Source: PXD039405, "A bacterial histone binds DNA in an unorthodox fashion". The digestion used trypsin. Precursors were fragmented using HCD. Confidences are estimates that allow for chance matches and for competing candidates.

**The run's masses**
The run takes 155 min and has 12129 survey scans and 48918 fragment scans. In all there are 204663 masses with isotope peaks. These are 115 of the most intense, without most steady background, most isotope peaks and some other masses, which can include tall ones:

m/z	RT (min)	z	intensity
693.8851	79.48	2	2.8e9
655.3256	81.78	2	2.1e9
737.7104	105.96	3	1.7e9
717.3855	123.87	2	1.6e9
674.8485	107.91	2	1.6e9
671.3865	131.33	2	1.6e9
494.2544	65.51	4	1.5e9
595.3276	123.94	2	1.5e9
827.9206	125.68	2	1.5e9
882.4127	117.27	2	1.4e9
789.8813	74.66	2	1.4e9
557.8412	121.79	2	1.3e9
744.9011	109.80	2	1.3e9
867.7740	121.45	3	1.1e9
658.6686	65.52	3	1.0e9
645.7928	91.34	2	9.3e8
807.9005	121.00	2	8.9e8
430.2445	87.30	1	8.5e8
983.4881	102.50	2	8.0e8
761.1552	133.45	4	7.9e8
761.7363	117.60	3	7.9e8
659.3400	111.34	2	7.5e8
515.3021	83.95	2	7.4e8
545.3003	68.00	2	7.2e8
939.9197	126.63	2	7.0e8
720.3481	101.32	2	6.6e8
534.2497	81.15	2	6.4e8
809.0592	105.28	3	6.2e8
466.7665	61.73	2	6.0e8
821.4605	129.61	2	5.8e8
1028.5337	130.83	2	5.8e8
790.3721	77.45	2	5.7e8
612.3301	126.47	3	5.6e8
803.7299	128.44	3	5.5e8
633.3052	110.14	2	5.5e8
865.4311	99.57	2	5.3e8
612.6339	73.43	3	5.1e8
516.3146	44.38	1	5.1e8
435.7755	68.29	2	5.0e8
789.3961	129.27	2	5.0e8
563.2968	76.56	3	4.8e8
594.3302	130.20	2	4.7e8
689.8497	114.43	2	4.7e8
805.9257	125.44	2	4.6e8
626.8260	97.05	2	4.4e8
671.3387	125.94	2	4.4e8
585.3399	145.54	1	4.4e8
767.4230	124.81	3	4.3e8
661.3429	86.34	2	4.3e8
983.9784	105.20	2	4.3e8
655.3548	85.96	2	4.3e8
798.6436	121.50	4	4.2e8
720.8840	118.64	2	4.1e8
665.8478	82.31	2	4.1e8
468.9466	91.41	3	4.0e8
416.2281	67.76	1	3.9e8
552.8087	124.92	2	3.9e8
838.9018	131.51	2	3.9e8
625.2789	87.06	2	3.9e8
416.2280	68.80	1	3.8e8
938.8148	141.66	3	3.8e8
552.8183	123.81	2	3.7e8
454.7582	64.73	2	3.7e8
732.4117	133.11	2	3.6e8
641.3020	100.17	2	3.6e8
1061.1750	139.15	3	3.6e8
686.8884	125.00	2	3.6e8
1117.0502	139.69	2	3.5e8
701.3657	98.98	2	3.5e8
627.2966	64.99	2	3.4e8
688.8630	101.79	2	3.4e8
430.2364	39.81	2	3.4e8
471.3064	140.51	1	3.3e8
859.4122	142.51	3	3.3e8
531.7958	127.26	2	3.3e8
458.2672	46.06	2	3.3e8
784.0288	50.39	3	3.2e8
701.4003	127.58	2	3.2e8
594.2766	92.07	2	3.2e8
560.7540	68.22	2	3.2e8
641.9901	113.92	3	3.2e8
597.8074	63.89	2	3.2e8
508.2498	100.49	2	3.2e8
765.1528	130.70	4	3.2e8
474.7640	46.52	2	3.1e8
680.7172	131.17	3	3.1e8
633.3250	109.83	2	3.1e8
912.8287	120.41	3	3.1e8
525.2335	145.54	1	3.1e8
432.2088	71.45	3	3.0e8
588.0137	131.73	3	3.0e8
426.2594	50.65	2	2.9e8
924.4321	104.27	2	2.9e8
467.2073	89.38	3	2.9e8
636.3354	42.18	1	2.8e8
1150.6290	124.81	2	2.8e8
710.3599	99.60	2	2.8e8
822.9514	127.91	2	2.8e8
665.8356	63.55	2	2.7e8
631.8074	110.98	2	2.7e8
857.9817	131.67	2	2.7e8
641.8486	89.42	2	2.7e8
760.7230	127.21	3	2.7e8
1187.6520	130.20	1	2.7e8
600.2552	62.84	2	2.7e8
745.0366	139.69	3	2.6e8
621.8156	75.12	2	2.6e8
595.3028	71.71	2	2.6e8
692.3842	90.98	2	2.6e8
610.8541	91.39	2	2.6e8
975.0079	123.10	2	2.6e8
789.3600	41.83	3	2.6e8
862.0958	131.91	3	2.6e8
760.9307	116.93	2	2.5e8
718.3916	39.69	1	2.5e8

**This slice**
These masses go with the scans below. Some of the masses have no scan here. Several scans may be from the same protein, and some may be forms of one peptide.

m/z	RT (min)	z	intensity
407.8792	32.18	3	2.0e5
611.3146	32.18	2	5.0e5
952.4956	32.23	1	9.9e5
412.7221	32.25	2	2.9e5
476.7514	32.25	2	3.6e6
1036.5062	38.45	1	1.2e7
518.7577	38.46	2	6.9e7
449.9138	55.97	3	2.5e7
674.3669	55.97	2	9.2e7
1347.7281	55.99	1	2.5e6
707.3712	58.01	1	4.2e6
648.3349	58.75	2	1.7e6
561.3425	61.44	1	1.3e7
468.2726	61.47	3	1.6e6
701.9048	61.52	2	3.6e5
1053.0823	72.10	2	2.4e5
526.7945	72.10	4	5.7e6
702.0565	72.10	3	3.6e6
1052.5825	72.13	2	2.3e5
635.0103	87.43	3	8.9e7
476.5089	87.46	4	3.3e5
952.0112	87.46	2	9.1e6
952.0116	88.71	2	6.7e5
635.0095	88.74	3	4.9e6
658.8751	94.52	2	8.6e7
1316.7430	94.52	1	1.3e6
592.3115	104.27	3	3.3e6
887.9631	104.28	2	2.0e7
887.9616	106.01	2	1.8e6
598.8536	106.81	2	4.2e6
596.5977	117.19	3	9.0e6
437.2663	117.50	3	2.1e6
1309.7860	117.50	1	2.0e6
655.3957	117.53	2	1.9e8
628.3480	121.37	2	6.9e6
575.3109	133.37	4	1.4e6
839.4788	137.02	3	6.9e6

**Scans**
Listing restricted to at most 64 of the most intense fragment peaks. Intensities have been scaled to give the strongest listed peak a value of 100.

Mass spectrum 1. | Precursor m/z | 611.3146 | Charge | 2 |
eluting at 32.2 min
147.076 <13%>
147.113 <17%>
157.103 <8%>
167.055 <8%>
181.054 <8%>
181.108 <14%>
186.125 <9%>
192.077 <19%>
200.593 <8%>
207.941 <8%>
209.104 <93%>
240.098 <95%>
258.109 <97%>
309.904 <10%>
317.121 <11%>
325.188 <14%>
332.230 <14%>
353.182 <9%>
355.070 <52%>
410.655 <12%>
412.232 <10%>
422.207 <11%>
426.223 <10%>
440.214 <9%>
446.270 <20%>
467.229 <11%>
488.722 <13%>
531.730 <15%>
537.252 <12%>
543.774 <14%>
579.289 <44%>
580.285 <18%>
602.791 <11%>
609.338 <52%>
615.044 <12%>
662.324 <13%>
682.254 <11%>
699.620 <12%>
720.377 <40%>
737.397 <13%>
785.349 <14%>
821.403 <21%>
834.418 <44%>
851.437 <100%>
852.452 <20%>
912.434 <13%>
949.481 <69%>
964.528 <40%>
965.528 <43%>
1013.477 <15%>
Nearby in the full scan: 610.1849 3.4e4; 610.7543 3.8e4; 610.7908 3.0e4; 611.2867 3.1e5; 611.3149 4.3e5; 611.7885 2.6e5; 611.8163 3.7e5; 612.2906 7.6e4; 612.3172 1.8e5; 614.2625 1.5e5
First choice: EQINQYNK(+57.02)K (0.85)
Source protein: ATP synthase subunit alpha (atpA, Q6MGM5)
Assignments: 147.113 is y1, 240.098 is b2-H2O, 258.109 is b2, 332.230 is y2, 353.182 is b3-H2O, 426.223 is y6²⁺, 446.270 is y3, 467.229 is b4-H2O, 609.338 is y4, 737.397 is y5, 834.418 is y6-NH3, 851.437 is y6, 964.528 is y7, 965.528 is y7 iso1

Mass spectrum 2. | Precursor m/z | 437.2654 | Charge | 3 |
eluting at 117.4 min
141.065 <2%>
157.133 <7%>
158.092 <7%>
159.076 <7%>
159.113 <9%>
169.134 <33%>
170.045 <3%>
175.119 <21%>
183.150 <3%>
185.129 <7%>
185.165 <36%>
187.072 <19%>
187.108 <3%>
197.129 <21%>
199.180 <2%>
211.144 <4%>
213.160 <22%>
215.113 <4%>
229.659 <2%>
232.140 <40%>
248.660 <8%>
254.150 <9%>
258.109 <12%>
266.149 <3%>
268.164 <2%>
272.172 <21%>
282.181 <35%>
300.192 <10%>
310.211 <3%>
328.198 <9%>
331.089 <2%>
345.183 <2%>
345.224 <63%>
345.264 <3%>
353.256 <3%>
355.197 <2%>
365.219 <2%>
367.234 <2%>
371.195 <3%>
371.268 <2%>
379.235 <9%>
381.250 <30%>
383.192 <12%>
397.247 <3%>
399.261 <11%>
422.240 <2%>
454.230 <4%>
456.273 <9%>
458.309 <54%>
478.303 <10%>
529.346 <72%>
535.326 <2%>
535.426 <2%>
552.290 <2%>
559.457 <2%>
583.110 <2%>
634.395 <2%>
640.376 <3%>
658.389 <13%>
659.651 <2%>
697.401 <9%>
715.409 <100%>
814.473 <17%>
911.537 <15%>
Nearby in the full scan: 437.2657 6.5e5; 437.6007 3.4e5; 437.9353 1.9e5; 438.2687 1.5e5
First choice: IVSVPVGEALLGR (0.99)
Source protein: ATP synthase subunit alpha (atpA, Q6MGM5)
Assignments: 157.133 is internal AL-CO, 158.092 is y1-NH3, 159.076 is internal GE-CO, 159.113 is internal VS-CO, 169.134 is internal VP-CO, 175.119 is y1, 185.129 is internal AL, 185.165 is a2, 187.072 is internal GE, 187.108 is internal VS, 197.129 is internal VP, 213.160 is b2, 215.113 is y2-NH3, 229.659 is y4²⁺, 232.140 is y2, 254.150 is internal PVG, 258.109 is internal GEA, 282.181 is b3-H2O, 300.192 is b3, 328.198 is y3-NH3, 345.224 is y3, 371.195 is internal GEAL, 371.268 is a4, 381.250 is b4-H2O, 383.192 is internal PVGE, 399.261 is b4, 454.230 is internal PVGEA, 456.273 is y9²⁺, 458.309 is y4, 478.303 is b5-H2O, 529.346 is y5, 634.395 is b7-H2O, 640.376 is y6-H2O, 658.389 is y6, 697.401 is y7-H2O, 715.409 is y7, 814.473 is y8, 911.537 is y9

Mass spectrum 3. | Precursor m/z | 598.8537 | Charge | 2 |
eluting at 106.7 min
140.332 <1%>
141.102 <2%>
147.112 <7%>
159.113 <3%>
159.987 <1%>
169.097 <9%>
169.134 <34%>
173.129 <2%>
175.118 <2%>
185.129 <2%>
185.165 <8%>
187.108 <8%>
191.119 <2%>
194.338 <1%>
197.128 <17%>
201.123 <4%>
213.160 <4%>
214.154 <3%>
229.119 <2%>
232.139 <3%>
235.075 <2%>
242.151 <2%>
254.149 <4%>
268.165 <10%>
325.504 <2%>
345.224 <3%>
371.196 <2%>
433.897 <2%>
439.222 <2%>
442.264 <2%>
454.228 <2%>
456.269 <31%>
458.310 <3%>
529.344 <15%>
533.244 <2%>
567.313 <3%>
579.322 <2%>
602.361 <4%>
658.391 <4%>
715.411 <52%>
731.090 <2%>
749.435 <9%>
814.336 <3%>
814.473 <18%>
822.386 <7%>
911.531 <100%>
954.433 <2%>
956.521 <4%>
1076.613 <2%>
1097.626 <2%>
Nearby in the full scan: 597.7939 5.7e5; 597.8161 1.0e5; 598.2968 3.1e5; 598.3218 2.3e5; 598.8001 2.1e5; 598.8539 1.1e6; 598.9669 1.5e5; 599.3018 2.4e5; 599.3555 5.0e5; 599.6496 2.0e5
Compared with scan 2, this peptide measures about 113.08 Da lighter. The peaks in common include scan 2's y3, y4, y5, y6, y7, y8, y9 and y9²⁺. Shifted by that mass: that scan's b3 to 187.108 (b2 here).
First choice: VSVPVGEALLGR (0.99)
Source protein: ATP synthase subunit alpha (atpA, Q6MGM5)
Assignments: 159.113 is a2, 169.097 is b2-H2O, 169.134 is internal VP-CO, 175.118 is y1, 185.129 is internal AL, 187.108 is b2, 197.128 is internal VP, 232.139 is y2, 254.149 is internal PVG, 268.165 is b3-H2O, 345.224 is y3, 454.228 is internal PVGEA, 456.269 is y9²⁺, 458.310 is y4, 529.344 is y5, 567.313 is internal PVGEAL, 658.391 is y6, 715.411 is y7, 814.473 is y8, 911.531 is y9, 1097.626 is y11

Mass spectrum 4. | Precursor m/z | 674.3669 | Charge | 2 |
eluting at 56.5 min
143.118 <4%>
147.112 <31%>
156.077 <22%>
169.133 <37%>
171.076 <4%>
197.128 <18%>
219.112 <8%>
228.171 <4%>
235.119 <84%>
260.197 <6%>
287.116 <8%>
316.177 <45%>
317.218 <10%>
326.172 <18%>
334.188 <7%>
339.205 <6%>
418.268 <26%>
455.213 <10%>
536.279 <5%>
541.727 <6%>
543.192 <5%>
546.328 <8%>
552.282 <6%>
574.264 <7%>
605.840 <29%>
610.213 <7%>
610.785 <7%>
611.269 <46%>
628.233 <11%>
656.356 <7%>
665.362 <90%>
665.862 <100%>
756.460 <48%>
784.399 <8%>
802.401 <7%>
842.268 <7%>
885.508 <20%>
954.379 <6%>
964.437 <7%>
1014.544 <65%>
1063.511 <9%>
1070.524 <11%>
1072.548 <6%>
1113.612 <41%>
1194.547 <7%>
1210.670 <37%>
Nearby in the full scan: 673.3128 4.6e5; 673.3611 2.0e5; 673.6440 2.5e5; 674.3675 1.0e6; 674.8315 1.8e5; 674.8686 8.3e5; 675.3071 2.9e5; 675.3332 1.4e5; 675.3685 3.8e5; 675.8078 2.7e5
First choice: HPVEEPLQTGIK (0.99)
Source protein: ATP synthase subunit alpha (atpA, Q6MGM5)
Assignments: 147.112 is y1, 169.133 is internal PV-CO, 197.128 is internal PV, 235.119 is b2, 260.197 is y2, 316.177 is b3-H2O, 317.218 is y3, 326.172 is internal PVE, 334.188 is b3, 339.205 is internal PLQ, 418.268 is y4, 455.213 is internal PVEE, 546.328 is y5, 574.264 is b5-H2O, 605.840 is y11²⁺, 665.362 is p-H2O²⁺, 665.862 is p-NH3²⁺, 756.460 is y7, 784.399 is b7-H2O, 802.401 is b7, 885.508 is y8, 1014.544 is y9, 1070.524 is b10-H2O, 1113.612 is y10, 1210.670 is y11

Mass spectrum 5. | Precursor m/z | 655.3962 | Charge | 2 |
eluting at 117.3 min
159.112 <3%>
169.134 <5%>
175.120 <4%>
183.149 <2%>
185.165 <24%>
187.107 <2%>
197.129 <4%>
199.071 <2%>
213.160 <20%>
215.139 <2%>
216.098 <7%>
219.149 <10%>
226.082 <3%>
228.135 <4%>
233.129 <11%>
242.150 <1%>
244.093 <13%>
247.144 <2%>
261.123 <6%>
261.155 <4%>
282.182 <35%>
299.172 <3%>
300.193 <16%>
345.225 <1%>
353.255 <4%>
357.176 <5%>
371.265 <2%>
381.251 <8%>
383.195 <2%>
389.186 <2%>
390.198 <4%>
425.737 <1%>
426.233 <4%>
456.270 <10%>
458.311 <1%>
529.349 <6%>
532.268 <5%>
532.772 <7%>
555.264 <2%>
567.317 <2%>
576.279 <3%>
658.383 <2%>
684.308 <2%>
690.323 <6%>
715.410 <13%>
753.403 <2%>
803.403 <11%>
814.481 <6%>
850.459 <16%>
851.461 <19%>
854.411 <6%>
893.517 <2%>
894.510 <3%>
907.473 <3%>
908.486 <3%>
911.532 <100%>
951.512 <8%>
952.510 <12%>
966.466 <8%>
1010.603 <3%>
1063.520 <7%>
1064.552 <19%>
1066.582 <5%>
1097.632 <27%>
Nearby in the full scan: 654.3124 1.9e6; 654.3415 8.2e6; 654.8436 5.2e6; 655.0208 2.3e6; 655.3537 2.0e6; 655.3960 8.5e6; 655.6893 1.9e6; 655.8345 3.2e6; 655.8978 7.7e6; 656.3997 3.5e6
Same neutral mass as scan 2, at another charge and at about the same time. Recurring here: that scan's y3, y4, y5, y6, y7, y8, y9 and y9²⁺.
First choice: IVSVPVGEALLGR (0.99)
Source protein: ATP synthase subunit alpha (atpA, Q6MGM5)
Assignments: 159.112 is internal VS-CO, 169.134 is internal VP-CO, 175.120 is y1, 185.165 is a2, 187.107 is internal VS, 197.129 is internal VP, 213.160 is b2, 282.182 is b3-H2O, 300.193 is b3, 345.225 is y3, 357.176 is internal VGEA, 381.251 is b4-H2O, 383.195 is internal PVGE, 456.270 is y9²⁺, 458.311 is y4, 529.349 is y5, 567.317 is internal PVGEAL, 658.383 is y6, 715.410 is y7, 814.481 is y8, 893.517 is y9-H2O, 894.510 is y9-NH3, 911.532 is y9, 1010.603 is y10, 1097.632 is y11
Another precursor seems to contribute: LNAVM(+15.99)IQIPIGLEDQHR/3 at m/z 655.02, with 228.135 is b2, 299.172 is b3, 555.264 is y4, 684.308 is y5, 854.411 is y7, 1064.552 is y9

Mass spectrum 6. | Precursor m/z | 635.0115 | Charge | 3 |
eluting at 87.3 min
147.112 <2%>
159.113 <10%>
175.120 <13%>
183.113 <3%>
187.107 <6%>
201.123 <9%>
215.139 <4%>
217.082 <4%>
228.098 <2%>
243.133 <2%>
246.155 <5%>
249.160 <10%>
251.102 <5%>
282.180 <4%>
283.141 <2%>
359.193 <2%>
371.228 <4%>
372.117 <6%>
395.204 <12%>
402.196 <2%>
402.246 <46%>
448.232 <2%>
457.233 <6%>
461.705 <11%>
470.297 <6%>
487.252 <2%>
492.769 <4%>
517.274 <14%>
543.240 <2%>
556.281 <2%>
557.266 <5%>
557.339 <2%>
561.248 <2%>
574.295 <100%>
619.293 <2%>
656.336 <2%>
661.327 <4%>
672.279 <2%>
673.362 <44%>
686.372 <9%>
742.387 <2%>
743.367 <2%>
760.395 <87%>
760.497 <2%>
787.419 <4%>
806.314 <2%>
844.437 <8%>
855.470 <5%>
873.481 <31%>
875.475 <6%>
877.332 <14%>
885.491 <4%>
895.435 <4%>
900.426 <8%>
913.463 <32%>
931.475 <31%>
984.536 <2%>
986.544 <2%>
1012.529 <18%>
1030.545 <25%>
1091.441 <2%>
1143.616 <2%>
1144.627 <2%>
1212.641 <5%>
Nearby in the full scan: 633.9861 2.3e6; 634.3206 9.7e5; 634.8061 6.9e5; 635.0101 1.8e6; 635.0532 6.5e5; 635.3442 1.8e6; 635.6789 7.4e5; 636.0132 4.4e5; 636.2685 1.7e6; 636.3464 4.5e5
First choice: KIEVSETGSVLSVGDGVAR (0.99)
Source protein: ATP synthase subunit alpha (atpA, Q6MGM5)
Assignments: 159.113 is internal VS-CO, 175.120 is y1, 183.113 is internal LS-H2O, 187.107 is internal VS, 201.123 is internal LS, 215.139 is internal IE-CO, 217.082 is internal SE, 243.133 is internal IE, 246.155 is y2, 371.228 is b3, 402.246 is y4, 457.233 is b9-H2O²⁺, 470.297 is b4, 517.274 is y5, 556.281 is y6-H2O, 557.266 is y6-NH3, 574.295 is y6, 656.336 is y7-NH3, 673.362 is y7, 686.372 is b6, 742.387 is y8-H2O, 743.367 is y8-NH3, 760.395 is y8, 787.419 is b7, 844.437 is b8, 855.470 is y9-H2O, 873.481 is y9, 913.463 is b9-H2O, 931.475 is b9, 1012.529 is b10-H2O, 1030.545 is b10, 1143.616 is b11, 1144.627 is b11 iso1, 1212.641 is b12-H2O

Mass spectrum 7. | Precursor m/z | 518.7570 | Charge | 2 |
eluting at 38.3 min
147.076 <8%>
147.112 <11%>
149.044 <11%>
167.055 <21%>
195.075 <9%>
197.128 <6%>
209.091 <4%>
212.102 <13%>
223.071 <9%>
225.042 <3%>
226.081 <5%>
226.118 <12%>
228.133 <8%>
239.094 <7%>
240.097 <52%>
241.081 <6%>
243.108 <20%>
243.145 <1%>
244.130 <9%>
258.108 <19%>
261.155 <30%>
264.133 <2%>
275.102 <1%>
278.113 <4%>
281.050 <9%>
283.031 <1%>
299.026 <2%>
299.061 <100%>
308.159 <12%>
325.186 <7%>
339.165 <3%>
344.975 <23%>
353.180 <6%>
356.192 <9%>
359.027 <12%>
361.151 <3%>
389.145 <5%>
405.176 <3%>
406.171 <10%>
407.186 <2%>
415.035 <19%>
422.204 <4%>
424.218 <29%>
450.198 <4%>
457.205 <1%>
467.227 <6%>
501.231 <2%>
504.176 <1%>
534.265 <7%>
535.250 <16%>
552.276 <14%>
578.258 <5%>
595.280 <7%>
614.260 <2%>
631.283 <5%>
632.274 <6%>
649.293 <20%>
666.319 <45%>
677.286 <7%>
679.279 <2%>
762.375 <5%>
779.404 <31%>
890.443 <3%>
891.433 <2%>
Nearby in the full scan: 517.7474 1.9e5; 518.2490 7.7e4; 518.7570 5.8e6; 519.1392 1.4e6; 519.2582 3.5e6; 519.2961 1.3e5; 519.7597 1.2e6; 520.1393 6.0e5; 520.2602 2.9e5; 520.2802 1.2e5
Against scan 1, the neutral mass is about 185.12 Da lighter. Shared peaks include that scan's b2 and y1. Shifted by that mass: scan 1's y3 to 261.155 (y2 here), y4 to 424.218 (y3 here), y5 to 552.276 (y4 here), y6 to 666.319 (y5 here), y7 to 779.404 (y6 here).
First choice: EQINQYNK (0.99)
Source protein: ATP synthase subunit alpha (atpA, Q6MGM5)
Assignments: 147.112 is y1, 228.133 is internal IN, 240.097 is b2-H2O, 241.081 is b2-NH3, 243.108 is internal NQ, 243.145 is y2-H2O, 244.130 is y2-NH3, 258.108 is b2, 261.155 is y2, 278.113 is internal YN, 353.180 is b3-H2O, 356.192 is internal QIN, 406.171 is internal NQY, 424.218 is y3, 467.227 is b4-H2O, 534.265 is y4-H2O, 535.250 is y4-NH3, 552.276 is y4, 595.280 is b5-H2O, 649.293 is y5-NH3, 666.319 is y5, 762.375 is y6-NH3, 779.404 is y6, 890.443 is y7-NH3

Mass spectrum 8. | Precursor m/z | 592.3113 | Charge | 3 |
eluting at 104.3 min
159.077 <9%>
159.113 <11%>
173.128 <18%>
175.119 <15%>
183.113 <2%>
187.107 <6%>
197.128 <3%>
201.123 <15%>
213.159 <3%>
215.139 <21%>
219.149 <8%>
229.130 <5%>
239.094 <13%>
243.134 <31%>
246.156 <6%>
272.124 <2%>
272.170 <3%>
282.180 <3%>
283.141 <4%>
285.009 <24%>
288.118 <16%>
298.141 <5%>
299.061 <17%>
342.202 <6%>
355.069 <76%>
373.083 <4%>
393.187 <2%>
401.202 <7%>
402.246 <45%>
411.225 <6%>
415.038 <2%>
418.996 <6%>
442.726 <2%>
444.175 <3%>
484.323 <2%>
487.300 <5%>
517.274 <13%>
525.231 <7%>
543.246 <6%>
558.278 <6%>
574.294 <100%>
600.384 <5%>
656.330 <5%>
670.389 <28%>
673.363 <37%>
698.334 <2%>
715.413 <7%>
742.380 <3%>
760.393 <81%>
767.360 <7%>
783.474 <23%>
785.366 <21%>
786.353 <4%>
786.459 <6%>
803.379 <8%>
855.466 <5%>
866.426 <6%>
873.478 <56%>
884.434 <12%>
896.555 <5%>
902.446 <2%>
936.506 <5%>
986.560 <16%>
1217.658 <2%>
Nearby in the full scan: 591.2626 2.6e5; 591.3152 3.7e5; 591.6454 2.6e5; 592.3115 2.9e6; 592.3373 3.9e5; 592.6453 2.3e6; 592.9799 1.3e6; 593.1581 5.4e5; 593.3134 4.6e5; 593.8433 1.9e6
Against scan 6, the neutral mass is about 128.10 Da lighter. Shared peaks include scan 6's y1, y2, y4, y5, y6, y7, y8 and y9. Moved by the same mass: that scan's b3 to 243.134 (b2 here), b4 to 342.202 (b3 here), b6 to 558.278 (b5 here), b9 to 803.379 (b8 here), b10 to 902.446 (b9 here).
First choice: IEVSETGSVLSVGDGVAR (0.99)
Source protein: ATP synthase subunit alpha (atpA, Q6MGM5)
Assignments: 159.113 is internal VS-CO, 173.128 is internal LS-CO, 175.119 is y1, 183.113 is internal LS-H2O, 187.107 is internal VS, 201.123 is internal LS, 213.159 is internal VL, 215.139 is a2, 229.130 is y2-NH3, 243.134 is b2, 246.156 is y2, 272.124 is internal VGD, 342.202 is b3, 402.246 is y4, 411.225 is b4-H2O, 517.274 is y5, 558.278 is b5, 574.294 is y6, 656.330 is y7-NH3, 673.363 is y7, 698.334 is b7-H2O, 742.380 is y8-H2O, 760.393 is y8, 785.366 is b8-H2O, 803.379 is b8, 855.466 is y9-H2O, 873.478 is y9, 884.434 is b9-H2O, 902.446 is b9, 1217.658 is y13
Another precursor seems to contribute: SAEIIGEVLPR/2 at m/z 592.34, with 159.077 is b2, 272.170 is y2, 288.118 is b3, 401.202 is b4, 484.323 is y4, 670.389 is y6, 783.474 is y7, 896.555 is y8

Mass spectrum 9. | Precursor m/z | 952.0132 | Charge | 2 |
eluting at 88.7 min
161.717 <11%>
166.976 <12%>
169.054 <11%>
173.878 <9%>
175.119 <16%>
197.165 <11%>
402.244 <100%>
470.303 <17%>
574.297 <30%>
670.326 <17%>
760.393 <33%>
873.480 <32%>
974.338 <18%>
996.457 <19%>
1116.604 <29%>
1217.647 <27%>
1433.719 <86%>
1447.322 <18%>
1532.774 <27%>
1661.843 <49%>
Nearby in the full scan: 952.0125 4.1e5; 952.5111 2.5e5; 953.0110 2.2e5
The same neutral mass as scan 6, at another charge. The peaks in common include scan 6's b4, y1, y4, y6, y8 and y9.
First choice: KIEVSETGSVLSVGDGVAR (0.99)
Source protein: ATP synthase subunit alpha (atpA, Q6MGM5)
Assignments: 175.119 is y1, 402.244 is y4, 470.303 is b4, 574.297 is y6, 760.393 is y8, 873.480 is y9, 1116.604 is y12, 1217.647 is y13, 1433.719 is y15, 1532.774 is y16, 1661.843 is y17

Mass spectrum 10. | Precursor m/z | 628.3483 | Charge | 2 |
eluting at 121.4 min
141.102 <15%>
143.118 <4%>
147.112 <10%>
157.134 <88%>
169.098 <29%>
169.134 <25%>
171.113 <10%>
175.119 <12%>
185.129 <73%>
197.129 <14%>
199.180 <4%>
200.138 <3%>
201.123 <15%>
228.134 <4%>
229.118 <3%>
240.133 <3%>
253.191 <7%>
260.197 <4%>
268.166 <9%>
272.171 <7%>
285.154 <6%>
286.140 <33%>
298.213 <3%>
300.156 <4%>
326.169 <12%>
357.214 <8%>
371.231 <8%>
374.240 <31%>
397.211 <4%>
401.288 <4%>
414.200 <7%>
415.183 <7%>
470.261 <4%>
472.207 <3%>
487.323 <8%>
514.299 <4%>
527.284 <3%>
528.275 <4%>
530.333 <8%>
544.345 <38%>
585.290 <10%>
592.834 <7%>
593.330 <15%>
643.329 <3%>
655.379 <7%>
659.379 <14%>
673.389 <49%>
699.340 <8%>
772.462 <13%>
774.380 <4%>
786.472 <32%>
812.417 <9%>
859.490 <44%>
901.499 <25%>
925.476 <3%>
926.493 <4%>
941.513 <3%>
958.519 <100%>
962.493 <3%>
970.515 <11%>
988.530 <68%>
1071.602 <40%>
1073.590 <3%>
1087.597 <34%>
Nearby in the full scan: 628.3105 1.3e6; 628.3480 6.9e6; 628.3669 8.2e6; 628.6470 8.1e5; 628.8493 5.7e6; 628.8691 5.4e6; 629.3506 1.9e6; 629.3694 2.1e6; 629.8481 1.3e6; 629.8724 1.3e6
First choice: APVESLEELIR (0.99)
Source protein: Endonuclease III (nth, Q6MQ89)
Assignments: 141.102 is a2, 169.098 is b2, 175.119 is y1, 268.166 is b3, 326.169 is internal PVE, 397.211 is b4, 401.288 is y3, 530.333 is y4, 592.834 is y10²⁺, 659.379 is y5, 772.462 is y6, 859.490 is y7, 970.515 is y8-H2O, 988.530 is y8, 1087.597 is y9
Another precursor seems to contribute: ALLGDIEGINIK/2 at m/z 628.37, with 147.112 is y1, 185.129 is b2, 260.197 is y2, 298.213 is b3, 374.240 is y3, 470.261 is b5, 487.323 is y4, 544.345 is y5, 673.389 is y6, 786.472 is y7, 901.499 is y8, 958.519 is y9, 1071.602 is y10

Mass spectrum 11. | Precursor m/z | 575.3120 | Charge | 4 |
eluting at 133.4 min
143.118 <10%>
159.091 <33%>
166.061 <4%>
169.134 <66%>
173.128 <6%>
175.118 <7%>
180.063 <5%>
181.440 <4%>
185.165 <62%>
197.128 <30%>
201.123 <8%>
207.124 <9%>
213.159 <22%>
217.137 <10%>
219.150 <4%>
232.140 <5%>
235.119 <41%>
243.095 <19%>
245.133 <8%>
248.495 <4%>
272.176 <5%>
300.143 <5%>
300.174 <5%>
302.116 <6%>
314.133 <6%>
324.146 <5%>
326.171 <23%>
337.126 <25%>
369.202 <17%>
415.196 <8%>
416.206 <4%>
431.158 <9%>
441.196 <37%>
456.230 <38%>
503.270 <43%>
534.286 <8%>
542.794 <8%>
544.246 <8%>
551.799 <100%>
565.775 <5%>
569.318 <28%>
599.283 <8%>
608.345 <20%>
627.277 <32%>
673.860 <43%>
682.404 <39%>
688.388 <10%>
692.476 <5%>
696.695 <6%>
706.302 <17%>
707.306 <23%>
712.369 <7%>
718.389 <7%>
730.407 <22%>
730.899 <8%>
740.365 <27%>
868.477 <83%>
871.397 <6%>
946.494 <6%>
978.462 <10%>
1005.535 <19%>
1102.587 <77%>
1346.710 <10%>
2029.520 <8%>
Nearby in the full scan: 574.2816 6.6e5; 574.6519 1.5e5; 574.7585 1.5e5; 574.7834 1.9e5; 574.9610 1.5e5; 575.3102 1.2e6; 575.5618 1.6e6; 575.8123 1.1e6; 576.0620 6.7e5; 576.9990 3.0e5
First choice: LVPVEDWIMLPHWLISHGR (0.99)
Source protein: Endonuclease III (nth, Q6MQ89)
Assignments: 159.091 is imm. W, 169.134 is internal VP-CO, 173.128 is internal IS-CO, 175.118 is y1, 185.165 is a2, 197.128 is internal VP, 201.123 is internal IS, 207.124 is internal PH-CO, 213.159 is b2, 217.137 is internal IM-CO, 232.140 is y2, 235.119 is internal PH, 245.133 is internal IM, 324.146 is internal HW, 326.171 is internal PVE, 369.202 is y3, 415.196 is internal DWI, 431.158 is internal EDW, 441.196 is internal PVED, 456.230 is y4, 503.270 is y8²⁺, 542.794 is y9-H2O²⁺, 551.799 is y9²⁺, 569.318 is y5, 608.345 is y10²⁺, 627.277 is internal PVEDW, 673.860 is y11²⁺, 682.404 is y6, 730.407 is y12²⁺, 740.365 is internal PVEDWI, 868.477 is y7, 1005.535 is y8, 1102.587 is y9, 1346.710 is y11

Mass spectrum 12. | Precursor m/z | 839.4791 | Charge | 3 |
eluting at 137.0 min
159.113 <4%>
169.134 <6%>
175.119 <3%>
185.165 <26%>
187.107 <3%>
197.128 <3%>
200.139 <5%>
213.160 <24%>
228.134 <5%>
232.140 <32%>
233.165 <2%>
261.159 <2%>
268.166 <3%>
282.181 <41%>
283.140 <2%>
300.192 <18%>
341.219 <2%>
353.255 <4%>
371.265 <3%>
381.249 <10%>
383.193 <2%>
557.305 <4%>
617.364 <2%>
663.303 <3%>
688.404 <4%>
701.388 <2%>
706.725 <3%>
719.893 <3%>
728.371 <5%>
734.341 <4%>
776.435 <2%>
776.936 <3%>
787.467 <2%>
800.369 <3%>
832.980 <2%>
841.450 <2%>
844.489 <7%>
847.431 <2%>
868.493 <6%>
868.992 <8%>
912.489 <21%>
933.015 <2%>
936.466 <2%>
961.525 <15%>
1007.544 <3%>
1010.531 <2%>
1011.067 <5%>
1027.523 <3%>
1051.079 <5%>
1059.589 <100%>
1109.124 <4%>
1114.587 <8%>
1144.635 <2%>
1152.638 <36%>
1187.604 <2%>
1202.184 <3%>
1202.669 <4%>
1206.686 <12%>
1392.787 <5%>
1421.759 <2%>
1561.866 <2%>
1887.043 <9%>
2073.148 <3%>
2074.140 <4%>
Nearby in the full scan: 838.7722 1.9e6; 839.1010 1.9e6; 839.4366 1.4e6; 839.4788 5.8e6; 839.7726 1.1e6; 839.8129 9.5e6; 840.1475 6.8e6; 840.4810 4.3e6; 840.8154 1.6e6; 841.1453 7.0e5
Relative to scan 5, the neutral mass is about 1206.64 Da heavier. The peaks in common include scan 5's b2, b3 and y1. Shifted by that mass, divided by the ion's charge: scan 5's y9²⁺ to 1059.589 (y21²⁺ here).
First choice: IVSVPVGEALLGRVVDALGNPIDGR (0.99)
Source protein: ATP synthase subunit alpha (atpA, Q6MGM5)
Assignments: 159.113 is internal VS-CO, 169.134 is internal VP-CO, 175.119 is y1, 185.165 is a2, 187.107 is internal VS, 197.128 is internal VP, 213.160 is b2, 232.140 is y2, 282.181 is b3-H2O, 300.192 is b3, 381.249 is b4-H2O, 383.193 is internal PVGE, 557.305 is y5, 719.893 is y14²⁺, 728.371 is y7, 776.435 is y15²⁺, 776.936 is y15²⁺ iso1, 832.980 is y16²⁺, 841.450 is y8, 868.493 is y17²⁺, 868.992 is y17²⁺ iso1, 912.489 is y9, 933.015 is y18²⁺, 961.525 is y19²⁺, 1011.067 is y20²⁺, 1027.523 is y10, 1051.079 is y21-NH3²⁺, 1059.589 is y21²⁺, 1109.124 is y22²⁺, 1152.638 is y23²⁺, 1202.184 is y24²⁺, 1421.759 is y14-NH3

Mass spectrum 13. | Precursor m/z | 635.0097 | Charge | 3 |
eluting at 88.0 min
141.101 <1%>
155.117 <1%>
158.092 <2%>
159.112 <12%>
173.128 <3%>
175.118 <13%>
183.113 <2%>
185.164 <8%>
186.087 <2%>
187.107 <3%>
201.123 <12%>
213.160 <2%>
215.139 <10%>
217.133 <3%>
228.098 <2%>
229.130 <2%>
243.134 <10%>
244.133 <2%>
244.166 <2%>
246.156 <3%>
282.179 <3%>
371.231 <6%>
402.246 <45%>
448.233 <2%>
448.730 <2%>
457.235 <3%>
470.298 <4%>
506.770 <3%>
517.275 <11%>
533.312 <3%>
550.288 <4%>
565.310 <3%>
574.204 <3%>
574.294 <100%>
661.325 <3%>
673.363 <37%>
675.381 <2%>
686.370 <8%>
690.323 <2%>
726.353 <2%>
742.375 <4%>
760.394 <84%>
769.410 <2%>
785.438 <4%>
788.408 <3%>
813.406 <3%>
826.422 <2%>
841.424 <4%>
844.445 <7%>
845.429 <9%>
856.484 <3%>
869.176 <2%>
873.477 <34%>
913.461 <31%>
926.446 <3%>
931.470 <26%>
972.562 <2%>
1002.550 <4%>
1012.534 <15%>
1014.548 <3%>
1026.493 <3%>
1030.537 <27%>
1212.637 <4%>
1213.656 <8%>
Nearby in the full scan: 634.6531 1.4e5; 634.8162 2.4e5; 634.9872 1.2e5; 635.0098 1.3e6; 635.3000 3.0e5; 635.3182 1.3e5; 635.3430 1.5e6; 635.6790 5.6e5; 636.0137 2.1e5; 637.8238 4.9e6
The same neutral mass as scan 9, in a different charge state. Recurring here: scan 9's b4, y1, y4, y6, y8 and y9.
First choice: KIEVSETGSVLSVGDGVAR (0.99)
Source protein: ATP synthase subunit alpha (atpA, Q6MGM5)
Assignments: 158.092 is y1-NH3, 159.112 is internal VS-CO, 173.128 is internal LS-CO, 175.118 is y1, 183.113 is internal LS-H2O, 185.164 is internal VL-CO, 187.107 is internal VS, 201.123 is internal LS, 213.160 is internal VL, 215.139 is internal IE-CO, 229.130 is y2-NH3, 243.134 is internal IE, 246.156 is y2, 371.231 is b3, 402.246 is y4, 457.235 is b9-H2O²⁺, 470.298 is b4, 506.770 is b10-H2O²⁺, 517.275 is y5, 550.288 is y12-NH3²⁺, 574.294 is y6, 673.363 is y7, 686.370 is b6, 742.375 is y8-H2O, 760.394 is y8, 769.410 is b7-H2O, 826.422 is b8-H2O, 844.445 is b8, 873.477 is y9, 913.461 is b9-H2O, 931.470 is b9, 1002.550 is a10, 1012.534 is b10-H2O, 1030.537 is b10, 1212.637 is b12-H2O

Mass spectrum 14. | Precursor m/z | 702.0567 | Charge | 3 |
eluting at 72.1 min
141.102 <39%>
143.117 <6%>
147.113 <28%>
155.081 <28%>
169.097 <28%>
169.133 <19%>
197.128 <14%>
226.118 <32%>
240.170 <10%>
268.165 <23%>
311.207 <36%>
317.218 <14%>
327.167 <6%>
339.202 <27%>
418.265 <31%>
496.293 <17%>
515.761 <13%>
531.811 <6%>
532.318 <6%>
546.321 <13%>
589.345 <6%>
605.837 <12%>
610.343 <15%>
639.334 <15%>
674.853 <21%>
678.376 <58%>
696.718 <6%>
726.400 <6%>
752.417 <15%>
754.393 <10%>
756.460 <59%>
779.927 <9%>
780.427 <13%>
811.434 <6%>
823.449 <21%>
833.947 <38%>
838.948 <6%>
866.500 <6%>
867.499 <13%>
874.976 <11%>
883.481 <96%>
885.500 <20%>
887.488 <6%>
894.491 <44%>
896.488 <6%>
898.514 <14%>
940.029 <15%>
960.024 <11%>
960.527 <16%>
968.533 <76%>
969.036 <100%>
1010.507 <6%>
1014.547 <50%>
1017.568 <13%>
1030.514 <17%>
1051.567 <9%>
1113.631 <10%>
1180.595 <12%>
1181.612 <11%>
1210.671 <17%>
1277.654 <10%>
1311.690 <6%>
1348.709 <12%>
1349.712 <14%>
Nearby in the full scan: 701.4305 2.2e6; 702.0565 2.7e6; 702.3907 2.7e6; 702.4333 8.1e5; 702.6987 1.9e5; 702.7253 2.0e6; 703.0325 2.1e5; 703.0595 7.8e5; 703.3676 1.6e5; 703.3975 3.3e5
Relative to scan 4, this peptide measures about 756.43 Da heavier. Shared peaks include scan 4's y3, y4, y5, y7, y8, y9, y11 and y11²⁺.
First choice: APGIVYRHPVEEPLQTGIK (0.99)
Source protein: ATP synthase subunit alpha (atpA, Q6MGM5)
Assignments: 141.102 is a2, 147.113 is y1, 155.081 is internal PG, 169.097 is b2, 169.133 is internal PV-CO, 197.128 is internal PV, 226.118 is b3, 268.165 is internal PGI, 311.207 is a4, 317.218 is y3, 339.202 is b4, 418.265 is y4, 546.321 is y5, 605.837 is y11²⁺, 674.853 is b12²⁺, 678.376 is y18³⁺, 752.417 is y13²⁺, 756.460 is y7, 779.927 is b14²⁺, 780.427 is b14²⁺ iso1, 833.947 is y14²⁺, 866.500 is a8, 867.499 is y8-H2O, 874.976 is y15-NH3²⁺, 883.481 is y15²⁺, 885.500 is y8, 894.491 is b8, 940.029 is y16²⁺, 960.024 is y17-NH3²⁺, 960.527 is y17-NH3²⁺ iso1, 968.533 is y17²⁺, 969.036 is y17²⁺ iso1, 1014.547 is y9, 1210.671 is y11, 1348.709 is b12, 1349.712 is b12 iso1

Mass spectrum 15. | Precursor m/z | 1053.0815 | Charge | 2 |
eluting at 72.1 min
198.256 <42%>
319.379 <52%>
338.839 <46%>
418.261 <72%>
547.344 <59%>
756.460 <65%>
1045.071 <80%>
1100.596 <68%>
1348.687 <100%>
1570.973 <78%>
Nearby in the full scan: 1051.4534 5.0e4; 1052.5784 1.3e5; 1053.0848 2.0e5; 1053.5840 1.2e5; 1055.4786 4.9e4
First choice: APGIVYRHPVEEPLQTGIK via the M+1 peak (0.60)
Source protein: ATP synthase subunit alpha (atpA, Q6MGM5), if the peptide is right
Assignments: 418.261 is y4, 756.460 is y7, 1348.687 is b12

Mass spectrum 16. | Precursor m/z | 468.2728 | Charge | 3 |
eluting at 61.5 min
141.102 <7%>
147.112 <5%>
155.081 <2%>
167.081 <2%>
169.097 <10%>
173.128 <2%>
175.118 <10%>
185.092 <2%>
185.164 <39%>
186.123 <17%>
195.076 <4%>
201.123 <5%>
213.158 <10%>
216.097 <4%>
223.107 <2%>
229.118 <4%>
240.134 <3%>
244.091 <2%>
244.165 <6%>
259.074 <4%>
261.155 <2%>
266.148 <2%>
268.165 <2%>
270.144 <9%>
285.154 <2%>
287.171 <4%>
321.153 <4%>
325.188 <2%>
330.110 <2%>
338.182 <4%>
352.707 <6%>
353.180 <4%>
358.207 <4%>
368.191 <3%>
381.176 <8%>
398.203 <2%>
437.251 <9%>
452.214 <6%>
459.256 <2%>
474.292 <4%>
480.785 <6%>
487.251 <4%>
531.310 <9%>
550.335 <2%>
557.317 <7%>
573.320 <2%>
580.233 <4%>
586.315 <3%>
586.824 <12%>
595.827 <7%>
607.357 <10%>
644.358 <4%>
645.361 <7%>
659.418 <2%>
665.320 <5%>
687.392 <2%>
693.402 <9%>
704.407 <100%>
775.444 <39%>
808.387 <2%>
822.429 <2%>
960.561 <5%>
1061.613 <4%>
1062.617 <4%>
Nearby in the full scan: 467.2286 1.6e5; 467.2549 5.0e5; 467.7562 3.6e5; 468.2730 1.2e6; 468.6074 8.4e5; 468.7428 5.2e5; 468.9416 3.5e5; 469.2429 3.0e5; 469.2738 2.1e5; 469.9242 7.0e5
First choice: IVETK(+57.02)APGIVYR (0.90)
Source protein: ATP synthase subunit alpha (atpA, Q6MGM5)
Assignments: 141.102 is internal AP-CO, 155.081 is internal PG, 169.097 is internal AP, 175.118 is y1, 185.164 is a2, 201.123 is internal VE-CO, 213.158 is b2, 229.118 is internal VE, 268.165 is internal PGI, 287.171 is internal TK(+57.02), 321.153 is y2-NH3, 338.182 is y2, 352.707 is y6²⁺, 358.207 is internal TK(+57.02)A, 437.251 is y3, 480.785 is y8²⁺, 487.251 is internal ETK(+57.02)A, 531.310 is y9²⁺, 550.335 is y4, 586.824 is y10-H2O²⁺, 595.827 is y10²⁺, 607.357 is y5, 645.361 is y11²⁺, 687.392 is y6-NH3, 704.407 is y6, 775.444 is y7, 960.561 is y8, 1061.613 is y9, 1062.617 is y9 iso1

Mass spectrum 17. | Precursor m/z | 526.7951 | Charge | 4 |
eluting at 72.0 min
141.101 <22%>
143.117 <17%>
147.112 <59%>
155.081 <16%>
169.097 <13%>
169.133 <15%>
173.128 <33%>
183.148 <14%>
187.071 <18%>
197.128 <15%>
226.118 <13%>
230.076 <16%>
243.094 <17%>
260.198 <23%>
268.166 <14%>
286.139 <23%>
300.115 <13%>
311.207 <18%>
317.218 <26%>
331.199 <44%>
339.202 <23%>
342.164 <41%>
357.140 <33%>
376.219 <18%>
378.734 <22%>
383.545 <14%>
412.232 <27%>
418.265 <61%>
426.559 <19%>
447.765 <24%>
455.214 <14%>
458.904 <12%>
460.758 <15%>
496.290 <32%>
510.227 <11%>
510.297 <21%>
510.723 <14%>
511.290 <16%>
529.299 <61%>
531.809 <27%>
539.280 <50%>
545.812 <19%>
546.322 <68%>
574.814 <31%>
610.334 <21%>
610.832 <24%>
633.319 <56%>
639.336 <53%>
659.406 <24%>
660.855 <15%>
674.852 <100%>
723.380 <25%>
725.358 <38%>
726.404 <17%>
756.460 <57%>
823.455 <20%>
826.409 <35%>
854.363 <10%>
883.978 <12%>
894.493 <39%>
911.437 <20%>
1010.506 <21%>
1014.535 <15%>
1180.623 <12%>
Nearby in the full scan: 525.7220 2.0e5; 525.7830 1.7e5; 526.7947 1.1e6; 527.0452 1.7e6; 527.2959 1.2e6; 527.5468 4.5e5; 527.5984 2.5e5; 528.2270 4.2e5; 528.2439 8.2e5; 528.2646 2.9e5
Same neutral mass as scan 14, at another charge and at about the same time. Shared peaks include that scan's b8, b12²⁺, y1, y3, y4, y5, y7 and y9.
First choice: APGIVYRHPVEEPLQTGIK (0.99)
Source protein: ATP synthase subunit alpha (atpA, Q6MGM5)
Assignments: 141.101 is a2, 147.112 is y1, 155.081 is internal PG, 169.097 is b2, 169.133 is internal PV-CO, 197.128 is internal PV, 226.118 is b3, 260.198 is y2, 268.166 is internal PGI, 311.207 is a4, 317.218 is y3, 339.202 is b4, 378.734 is y7²⁺, 418.265 is y4, 455.214 is internal PVEE, 529.299 is y5-NH3, 545.812 is b10²⁺, 546.322 is y5, 610.334 is b11²⁺, 610.832 is b11²⁺ iso1, 659.406 is y6, 674.852 is b12²⁺, 723.380 is b13²⁺, 756.460 is y7, 894.493 is b8, 1014.535 is y9

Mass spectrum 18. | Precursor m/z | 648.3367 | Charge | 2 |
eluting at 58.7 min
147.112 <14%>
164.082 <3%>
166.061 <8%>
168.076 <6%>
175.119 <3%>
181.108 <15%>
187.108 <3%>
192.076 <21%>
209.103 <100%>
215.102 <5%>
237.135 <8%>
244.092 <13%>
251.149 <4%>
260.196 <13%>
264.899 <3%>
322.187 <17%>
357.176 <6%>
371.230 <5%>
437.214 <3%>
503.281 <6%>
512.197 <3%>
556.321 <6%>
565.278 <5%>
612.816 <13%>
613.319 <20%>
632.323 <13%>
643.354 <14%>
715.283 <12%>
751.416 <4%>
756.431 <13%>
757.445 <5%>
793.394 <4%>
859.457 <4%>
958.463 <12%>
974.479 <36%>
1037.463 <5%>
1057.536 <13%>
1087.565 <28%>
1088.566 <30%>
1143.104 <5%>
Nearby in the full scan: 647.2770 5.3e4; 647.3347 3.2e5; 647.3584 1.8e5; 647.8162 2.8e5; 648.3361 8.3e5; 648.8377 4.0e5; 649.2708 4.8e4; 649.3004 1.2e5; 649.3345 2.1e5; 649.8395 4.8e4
First choice: AHIDQVENELK (0.90)
Source protein: Exodeoxyribonuclease III (Bd3524, Q6MHL6)
Assignments: 147.112 is y1, 181.108 is a2, 209.103 is b2, 244.092 is internal DQ, 251.149 is internal HI, 260.196 is y2, 322.187 is b3, 357.176 is internal IDQ, 371.230 is y3-H2O, 437.214 is b4, 503.281 is y4, 565.278 is b5, 612.816 is y10²⁺, 613.319 is y10²⁺ iso1, 632.323 is y5, 859.457 is y7, 974.479 is y8, 1087.565 is y9, 1088.566 is y9 iso1

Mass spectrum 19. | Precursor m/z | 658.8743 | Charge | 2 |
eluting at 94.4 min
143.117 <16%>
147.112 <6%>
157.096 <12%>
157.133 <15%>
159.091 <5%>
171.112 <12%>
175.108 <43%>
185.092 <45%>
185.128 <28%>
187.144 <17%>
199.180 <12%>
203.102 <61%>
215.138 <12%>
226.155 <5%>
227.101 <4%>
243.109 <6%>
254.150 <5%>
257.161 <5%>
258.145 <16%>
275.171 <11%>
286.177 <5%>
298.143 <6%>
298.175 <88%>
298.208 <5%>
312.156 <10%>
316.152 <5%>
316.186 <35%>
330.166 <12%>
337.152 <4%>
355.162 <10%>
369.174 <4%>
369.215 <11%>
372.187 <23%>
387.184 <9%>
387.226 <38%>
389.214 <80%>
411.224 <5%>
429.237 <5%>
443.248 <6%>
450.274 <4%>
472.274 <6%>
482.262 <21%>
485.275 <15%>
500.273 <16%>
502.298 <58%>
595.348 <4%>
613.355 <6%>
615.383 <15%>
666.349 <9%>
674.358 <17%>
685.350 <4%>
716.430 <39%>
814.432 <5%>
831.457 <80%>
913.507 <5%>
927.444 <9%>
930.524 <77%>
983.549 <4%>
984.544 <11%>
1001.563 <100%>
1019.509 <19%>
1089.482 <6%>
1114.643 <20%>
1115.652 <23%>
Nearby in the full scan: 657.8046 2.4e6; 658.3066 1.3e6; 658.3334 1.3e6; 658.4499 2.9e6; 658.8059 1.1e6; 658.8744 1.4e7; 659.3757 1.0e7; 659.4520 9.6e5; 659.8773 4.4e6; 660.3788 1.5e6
First choice: TTIAVDTIINQK (0.99)
Source protein: ATP synthase subunit alpha (atpA, Q6MGM5)
Assignments: 143.117 is internal AV-CO, 147.112 is y1, 157.133 is internal IA-CO, 171.112 is internal AV, 175.108 is a2, 185.092 is b2-H2O, 185.128 is internal IA, 187.144 is internal TI-CO, 203.102 is b2, 215.138 is internal TI, 243.109 is internal NQ, 257.161 is y2-H2O, 258.145 is y2-NH3, 275.171 is y2, 286.177 is internal TIA, 298.175 is b3-H2O, 312.156 is internal DTI-H2O, 316.152 is internal VDT, 316.186 is b3, 330.166 is internal DTI, 369.215 is b4-H2O, 372.187 is y3-NH3, 387.184 is internal AVDT, 387.226 is b4, 389.214 is y3, 429.237 is internal VDTI, 443.248 is internal DTII, 485.275 is y4-NH3, 502.298 is y4, 615.383 is y5, 716.430 is y6, 814.432 is y7-NH3, 831.457 is y7, 930.524 is y8, 983.549 is y9-H2O, 1001.563 is y9, 1114.643 is y10, 1115.652 is y10 iso1

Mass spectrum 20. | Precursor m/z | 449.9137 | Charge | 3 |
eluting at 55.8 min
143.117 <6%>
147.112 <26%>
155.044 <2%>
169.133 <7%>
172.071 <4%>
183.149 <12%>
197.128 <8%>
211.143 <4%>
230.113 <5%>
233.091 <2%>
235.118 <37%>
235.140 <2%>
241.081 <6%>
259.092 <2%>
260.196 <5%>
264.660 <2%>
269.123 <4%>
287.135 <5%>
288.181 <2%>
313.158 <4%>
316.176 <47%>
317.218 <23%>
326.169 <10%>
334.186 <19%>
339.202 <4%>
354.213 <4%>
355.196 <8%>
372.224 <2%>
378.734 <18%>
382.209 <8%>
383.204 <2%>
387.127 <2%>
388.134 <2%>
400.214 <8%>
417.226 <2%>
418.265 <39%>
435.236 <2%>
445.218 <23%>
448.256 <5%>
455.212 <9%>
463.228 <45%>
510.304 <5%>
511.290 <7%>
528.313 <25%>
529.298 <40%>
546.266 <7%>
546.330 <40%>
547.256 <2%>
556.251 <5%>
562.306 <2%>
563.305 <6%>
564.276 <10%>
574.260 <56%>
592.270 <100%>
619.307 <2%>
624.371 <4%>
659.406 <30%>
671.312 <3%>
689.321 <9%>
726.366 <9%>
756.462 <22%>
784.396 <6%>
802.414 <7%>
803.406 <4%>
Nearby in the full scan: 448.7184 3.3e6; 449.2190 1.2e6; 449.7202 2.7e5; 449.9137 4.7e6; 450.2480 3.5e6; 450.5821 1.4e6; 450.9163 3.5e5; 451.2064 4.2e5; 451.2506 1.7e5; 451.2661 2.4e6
Same neutral mass as scan 4, at another charge. The peaks in common include scan 4's b2, b3, b7, y1, y2, y3, y4 and y7.
First choice: HPVEEPLQTGIK (0.99)
Source protein: ATP synthase subunit alpha (atpA, Q6MGM5)
Assignments: 147.112 is y1, 169.133 is internal PV-CO, 183.149 is internal PL-CO, 197.128 is internal PV, 211.143 is internal PL, 230.113 is internal QT, 235.118 is b2, 241.081 is internal EE-H2O, 259.092 is internal EE, 260.196 is y2, 264.660 is y5-H2O²⁺, 269.123 is internal QTG-H2O, 287.135 is internal QTG, 316.176 is b3-H2O, 317.218 is y3, 326.169 is internal PVE, 334.186 is b3, 339.202 is internal PLQ, 378.734 is y7²⁺, 418.265 is y4, 435.236 is a4, 445.218 is b4-H2O, 455.212 is internal PVEE, 463.228 is b4, 528.313 is y5-H2O, 529.298 is y5-NH3, 564.276 is a5, 574.260 is b5-H2O, 592.270 is b5, 659.406 is y6, 671.312 is b6-H2O, 689.321 is b6, 756.462 is y7, 784.396 is b7-H2O, 802.414 is b7

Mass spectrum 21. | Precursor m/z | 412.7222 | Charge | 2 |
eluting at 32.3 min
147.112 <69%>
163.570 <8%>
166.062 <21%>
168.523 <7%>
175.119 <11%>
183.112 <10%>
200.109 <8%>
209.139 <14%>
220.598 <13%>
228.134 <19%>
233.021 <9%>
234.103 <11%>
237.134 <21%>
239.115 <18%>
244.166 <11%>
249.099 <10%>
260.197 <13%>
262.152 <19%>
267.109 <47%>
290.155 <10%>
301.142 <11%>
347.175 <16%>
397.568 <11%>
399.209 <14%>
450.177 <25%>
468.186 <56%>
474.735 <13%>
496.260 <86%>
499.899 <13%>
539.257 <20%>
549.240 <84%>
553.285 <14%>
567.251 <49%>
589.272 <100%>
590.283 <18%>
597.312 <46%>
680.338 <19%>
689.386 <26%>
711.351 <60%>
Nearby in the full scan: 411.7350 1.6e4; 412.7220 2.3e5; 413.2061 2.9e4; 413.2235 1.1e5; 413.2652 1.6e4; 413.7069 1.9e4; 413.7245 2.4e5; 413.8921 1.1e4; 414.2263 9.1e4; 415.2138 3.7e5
First choice: INTPHSR (0.99)
Source protein: ATP synthase subunit alpha (atpA, Q6MGM5)
Assignments: 175.119 is y1, 228.134 is b2, 262.152 is y2, 290.155 is y5-H2O²⁺, 347.175 is y6-H2O²⁺, 399.209 is y3, 496.260 is y4, 597.312 is y5, 711.351 is y6

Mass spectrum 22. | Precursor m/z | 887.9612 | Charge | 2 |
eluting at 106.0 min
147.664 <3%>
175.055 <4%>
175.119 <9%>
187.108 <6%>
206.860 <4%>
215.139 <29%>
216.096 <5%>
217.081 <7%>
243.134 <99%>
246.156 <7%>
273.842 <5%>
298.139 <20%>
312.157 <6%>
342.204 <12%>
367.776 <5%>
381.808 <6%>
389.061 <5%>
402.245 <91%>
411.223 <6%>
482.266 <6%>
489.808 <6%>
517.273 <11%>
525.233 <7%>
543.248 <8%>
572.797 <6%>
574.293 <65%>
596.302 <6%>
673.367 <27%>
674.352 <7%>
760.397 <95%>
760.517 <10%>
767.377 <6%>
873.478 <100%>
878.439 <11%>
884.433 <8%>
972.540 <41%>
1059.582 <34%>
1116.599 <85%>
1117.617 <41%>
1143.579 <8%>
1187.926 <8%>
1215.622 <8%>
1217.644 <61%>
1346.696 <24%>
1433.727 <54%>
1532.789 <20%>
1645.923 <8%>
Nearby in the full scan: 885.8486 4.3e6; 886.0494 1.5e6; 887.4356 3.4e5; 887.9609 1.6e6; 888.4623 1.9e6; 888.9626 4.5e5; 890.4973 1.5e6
The same neutral mass as scan 8, at another charge, but 2 min later. Shared peaks include that scan's y2, y4, y5, y6, y7, y8, y9 and y13.
First choice: IEVSETGSVLSVGDGVAR (0.99)
Source protein: ATP synthase subunit alpha (atpA, Q6MGM5)
Assignments: 175.119 is y1, 187.108 is internal VS, 215.139 is a2, 217.081 is internal SE, 243.134 is b2, 246.156 is y2, 342.204 is b3, 402.245 is y4, 411.223 is b4-H2O, 517.273 is y5, 574.293 is y6, 673.367 is y7, 760.397 is y8, 873.478 is y9, 884.433 is b9-H2O, 972.540 is y10, 1059.582 is y11, 1116.599 is y12, 1217.644 is y13, 1346.696 is y14, 1433.727 is y15, 1532.789 is y16

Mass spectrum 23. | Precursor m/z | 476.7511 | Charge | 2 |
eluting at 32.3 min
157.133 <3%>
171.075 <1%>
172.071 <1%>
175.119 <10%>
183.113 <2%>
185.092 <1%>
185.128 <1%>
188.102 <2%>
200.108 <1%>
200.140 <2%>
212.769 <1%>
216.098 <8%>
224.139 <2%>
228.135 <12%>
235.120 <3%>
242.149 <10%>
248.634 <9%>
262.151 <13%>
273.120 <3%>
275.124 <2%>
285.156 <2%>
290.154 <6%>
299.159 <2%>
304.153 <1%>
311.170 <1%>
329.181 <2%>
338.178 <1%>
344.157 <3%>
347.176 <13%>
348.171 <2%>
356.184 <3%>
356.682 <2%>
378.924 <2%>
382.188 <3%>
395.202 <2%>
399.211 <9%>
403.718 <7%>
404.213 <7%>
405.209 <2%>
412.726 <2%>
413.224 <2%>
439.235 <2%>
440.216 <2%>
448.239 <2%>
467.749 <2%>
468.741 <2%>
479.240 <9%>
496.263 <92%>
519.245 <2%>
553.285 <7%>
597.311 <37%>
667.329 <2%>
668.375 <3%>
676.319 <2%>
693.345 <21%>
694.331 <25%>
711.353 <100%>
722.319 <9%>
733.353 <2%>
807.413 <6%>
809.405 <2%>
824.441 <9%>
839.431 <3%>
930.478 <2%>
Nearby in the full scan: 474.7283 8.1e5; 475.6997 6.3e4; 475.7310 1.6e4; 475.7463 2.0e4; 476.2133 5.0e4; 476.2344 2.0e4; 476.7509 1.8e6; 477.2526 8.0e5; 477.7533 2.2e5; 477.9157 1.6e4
Compared with scan 21, this peptide measures about 128.06 Da heavier. The two peak together, so the shorter may have broken off the longer in the ion source. Recurring here: that scan's y1, y2, y3, y4, y5 and y6.
First choice: GAINTPHSR (0.99)
Source protein: ATP synthase subunit alpha (atpA, Q6MGM5)
Assignments: 157.133 is internal AI-CO, 175.119 is y1, 185.128 is internal AI, 188.102 is internal NT-CO, 200.140 is internal IN-CO, 216.098 is internal NT, 224.139 is b3-H2O, 228.135 is internal IN, 235.120 is internal PH, 242.149 is b3, 248.634 is y4²⁺, 262.151 is y2, 290.154 is y5-H2O²⁺, 299.159 is y5²⁺, 311.170 is internal INT-H2O, 329.181 is internal INT, 338.178 is b4-H2O, 347.176 is y6-H2O²⁺, 356.184 is y6²⁺, 382.188 is y3-NH3, 399.211 is y3, 403.718 is y7-H2O²⁺, 404.213 is y7-NH3²⁺, 412.726 is y7²⁺, 439.235 is b5-H2O, 440.216 is b5-NH3, 448.239 is y8²⁺, 467.749 is p-H2O²⁺, 479.240 is y4-NH3, 496.263 is y4, 597.311 is y5, 693.345 is y6-H2O, 694.331 is y6-NH3, 711.353 is y6, 807.413 is y7-NH3, 824.441 is y7

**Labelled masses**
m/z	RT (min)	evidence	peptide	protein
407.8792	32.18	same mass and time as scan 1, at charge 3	EQINQYNK(+57.02)K	atpA
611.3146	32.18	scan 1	EQINQYNK(+57.02)K	atpA
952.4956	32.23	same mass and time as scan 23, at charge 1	GAINTPHSR	atpA
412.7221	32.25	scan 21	INTPHSR	atpA
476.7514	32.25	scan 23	GAINTPHSR	atpA
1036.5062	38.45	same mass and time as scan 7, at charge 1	EQINQYNK	atpA
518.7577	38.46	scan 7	EQINQYNK	atpA
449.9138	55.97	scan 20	HPVEEPLQTGIK	atpA
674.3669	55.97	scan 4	HPVEEPLQTGIK	atpA
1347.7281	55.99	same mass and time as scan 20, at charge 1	HPVEEPLQTGIK	atpA
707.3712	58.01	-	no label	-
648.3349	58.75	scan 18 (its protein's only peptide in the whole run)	AHIDQVENELK	Exodeoxyribonuclease III (Q6MHL6) (rests on one peptide)
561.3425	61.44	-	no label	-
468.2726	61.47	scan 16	IVETK(+57.02)APGIVYR	atpA
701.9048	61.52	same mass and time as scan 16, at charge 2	IVETK(+57.02)APGIVYR	atpA
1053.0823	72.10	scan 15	APGIVYRHPVEEPLQTGIK via the M+1 peak (uncertain)	atpA, if the peptide is right
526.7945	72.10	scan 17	APGIVYRHPVEEPLQTGIK	atpA
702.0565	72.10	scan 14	APGIVYRHPVEEPLQTGIK	atpA
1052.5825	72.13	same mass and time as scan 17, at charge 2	APGIVYRHPVEEPLQTGIK	atpA
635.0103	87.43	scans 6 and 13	KIEVSETGSVLSVGDGVAR	atpA
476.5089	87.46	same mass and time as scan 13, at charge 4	KIEVSETGSVLSVGDGVAR	atpA
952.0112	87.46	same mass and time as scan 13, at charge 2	KIEVSETGSVLSVGDGVAR	atpA
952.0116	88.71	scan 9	KIEVSETGSVLSVGDGVAR	atpA
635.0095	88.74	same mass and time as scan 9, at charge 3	KIEVSETGSVLSVGDGVAR	atpA
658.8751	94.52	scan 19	TTIAVDTIINQK	atpA
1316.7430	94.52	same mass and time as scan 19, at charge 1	TTIAVDTIINQK	atpA
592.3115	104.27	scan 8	IEVSETGSVLSVGDGVAR	atpA
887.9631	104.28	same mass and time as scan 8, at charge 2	IEVSETGSVLSVGDGVAR	atpA
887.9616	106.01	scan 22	IEVSETGSVLSVGDGVAR	atpA
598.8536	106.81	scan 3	VSVPVGEALLGR	atpA
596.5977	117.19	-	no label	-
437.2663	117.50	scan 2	IVSVPVGEALLGR	atpA
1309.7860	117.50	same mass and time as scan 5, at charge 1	IVSVPVGEALLGR	atpA
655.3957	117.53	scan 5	IVSVPVGEALLGR	atpA
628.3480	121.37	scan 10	APVESLEELIR	nth
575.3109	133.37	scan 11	LVPVEDWIMLPHWLISHGR	nth
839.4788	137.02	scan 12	IVSVPVGEALLGRVVDALGNPIDGR	atpA

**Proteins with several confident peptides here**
- Scans 1, 2, 3, 4, 5, 6, 7, 8, 9, 12, 13, 14, 16, 17, 19, 20, 21, 22 and 23: 13 peptides of ATP synthase subunit alpha (atpA, Q6MGM5). These scans cover residues 16-42, 96-153 and 178-189 of its 507 residues. Scan 15 may belong here too.
- Scans 10 and 11: 2 peptides of Endonuclease III (nth, Q6MQ89). These scans cover residues 79-89 and 179-197 of its 221 residues.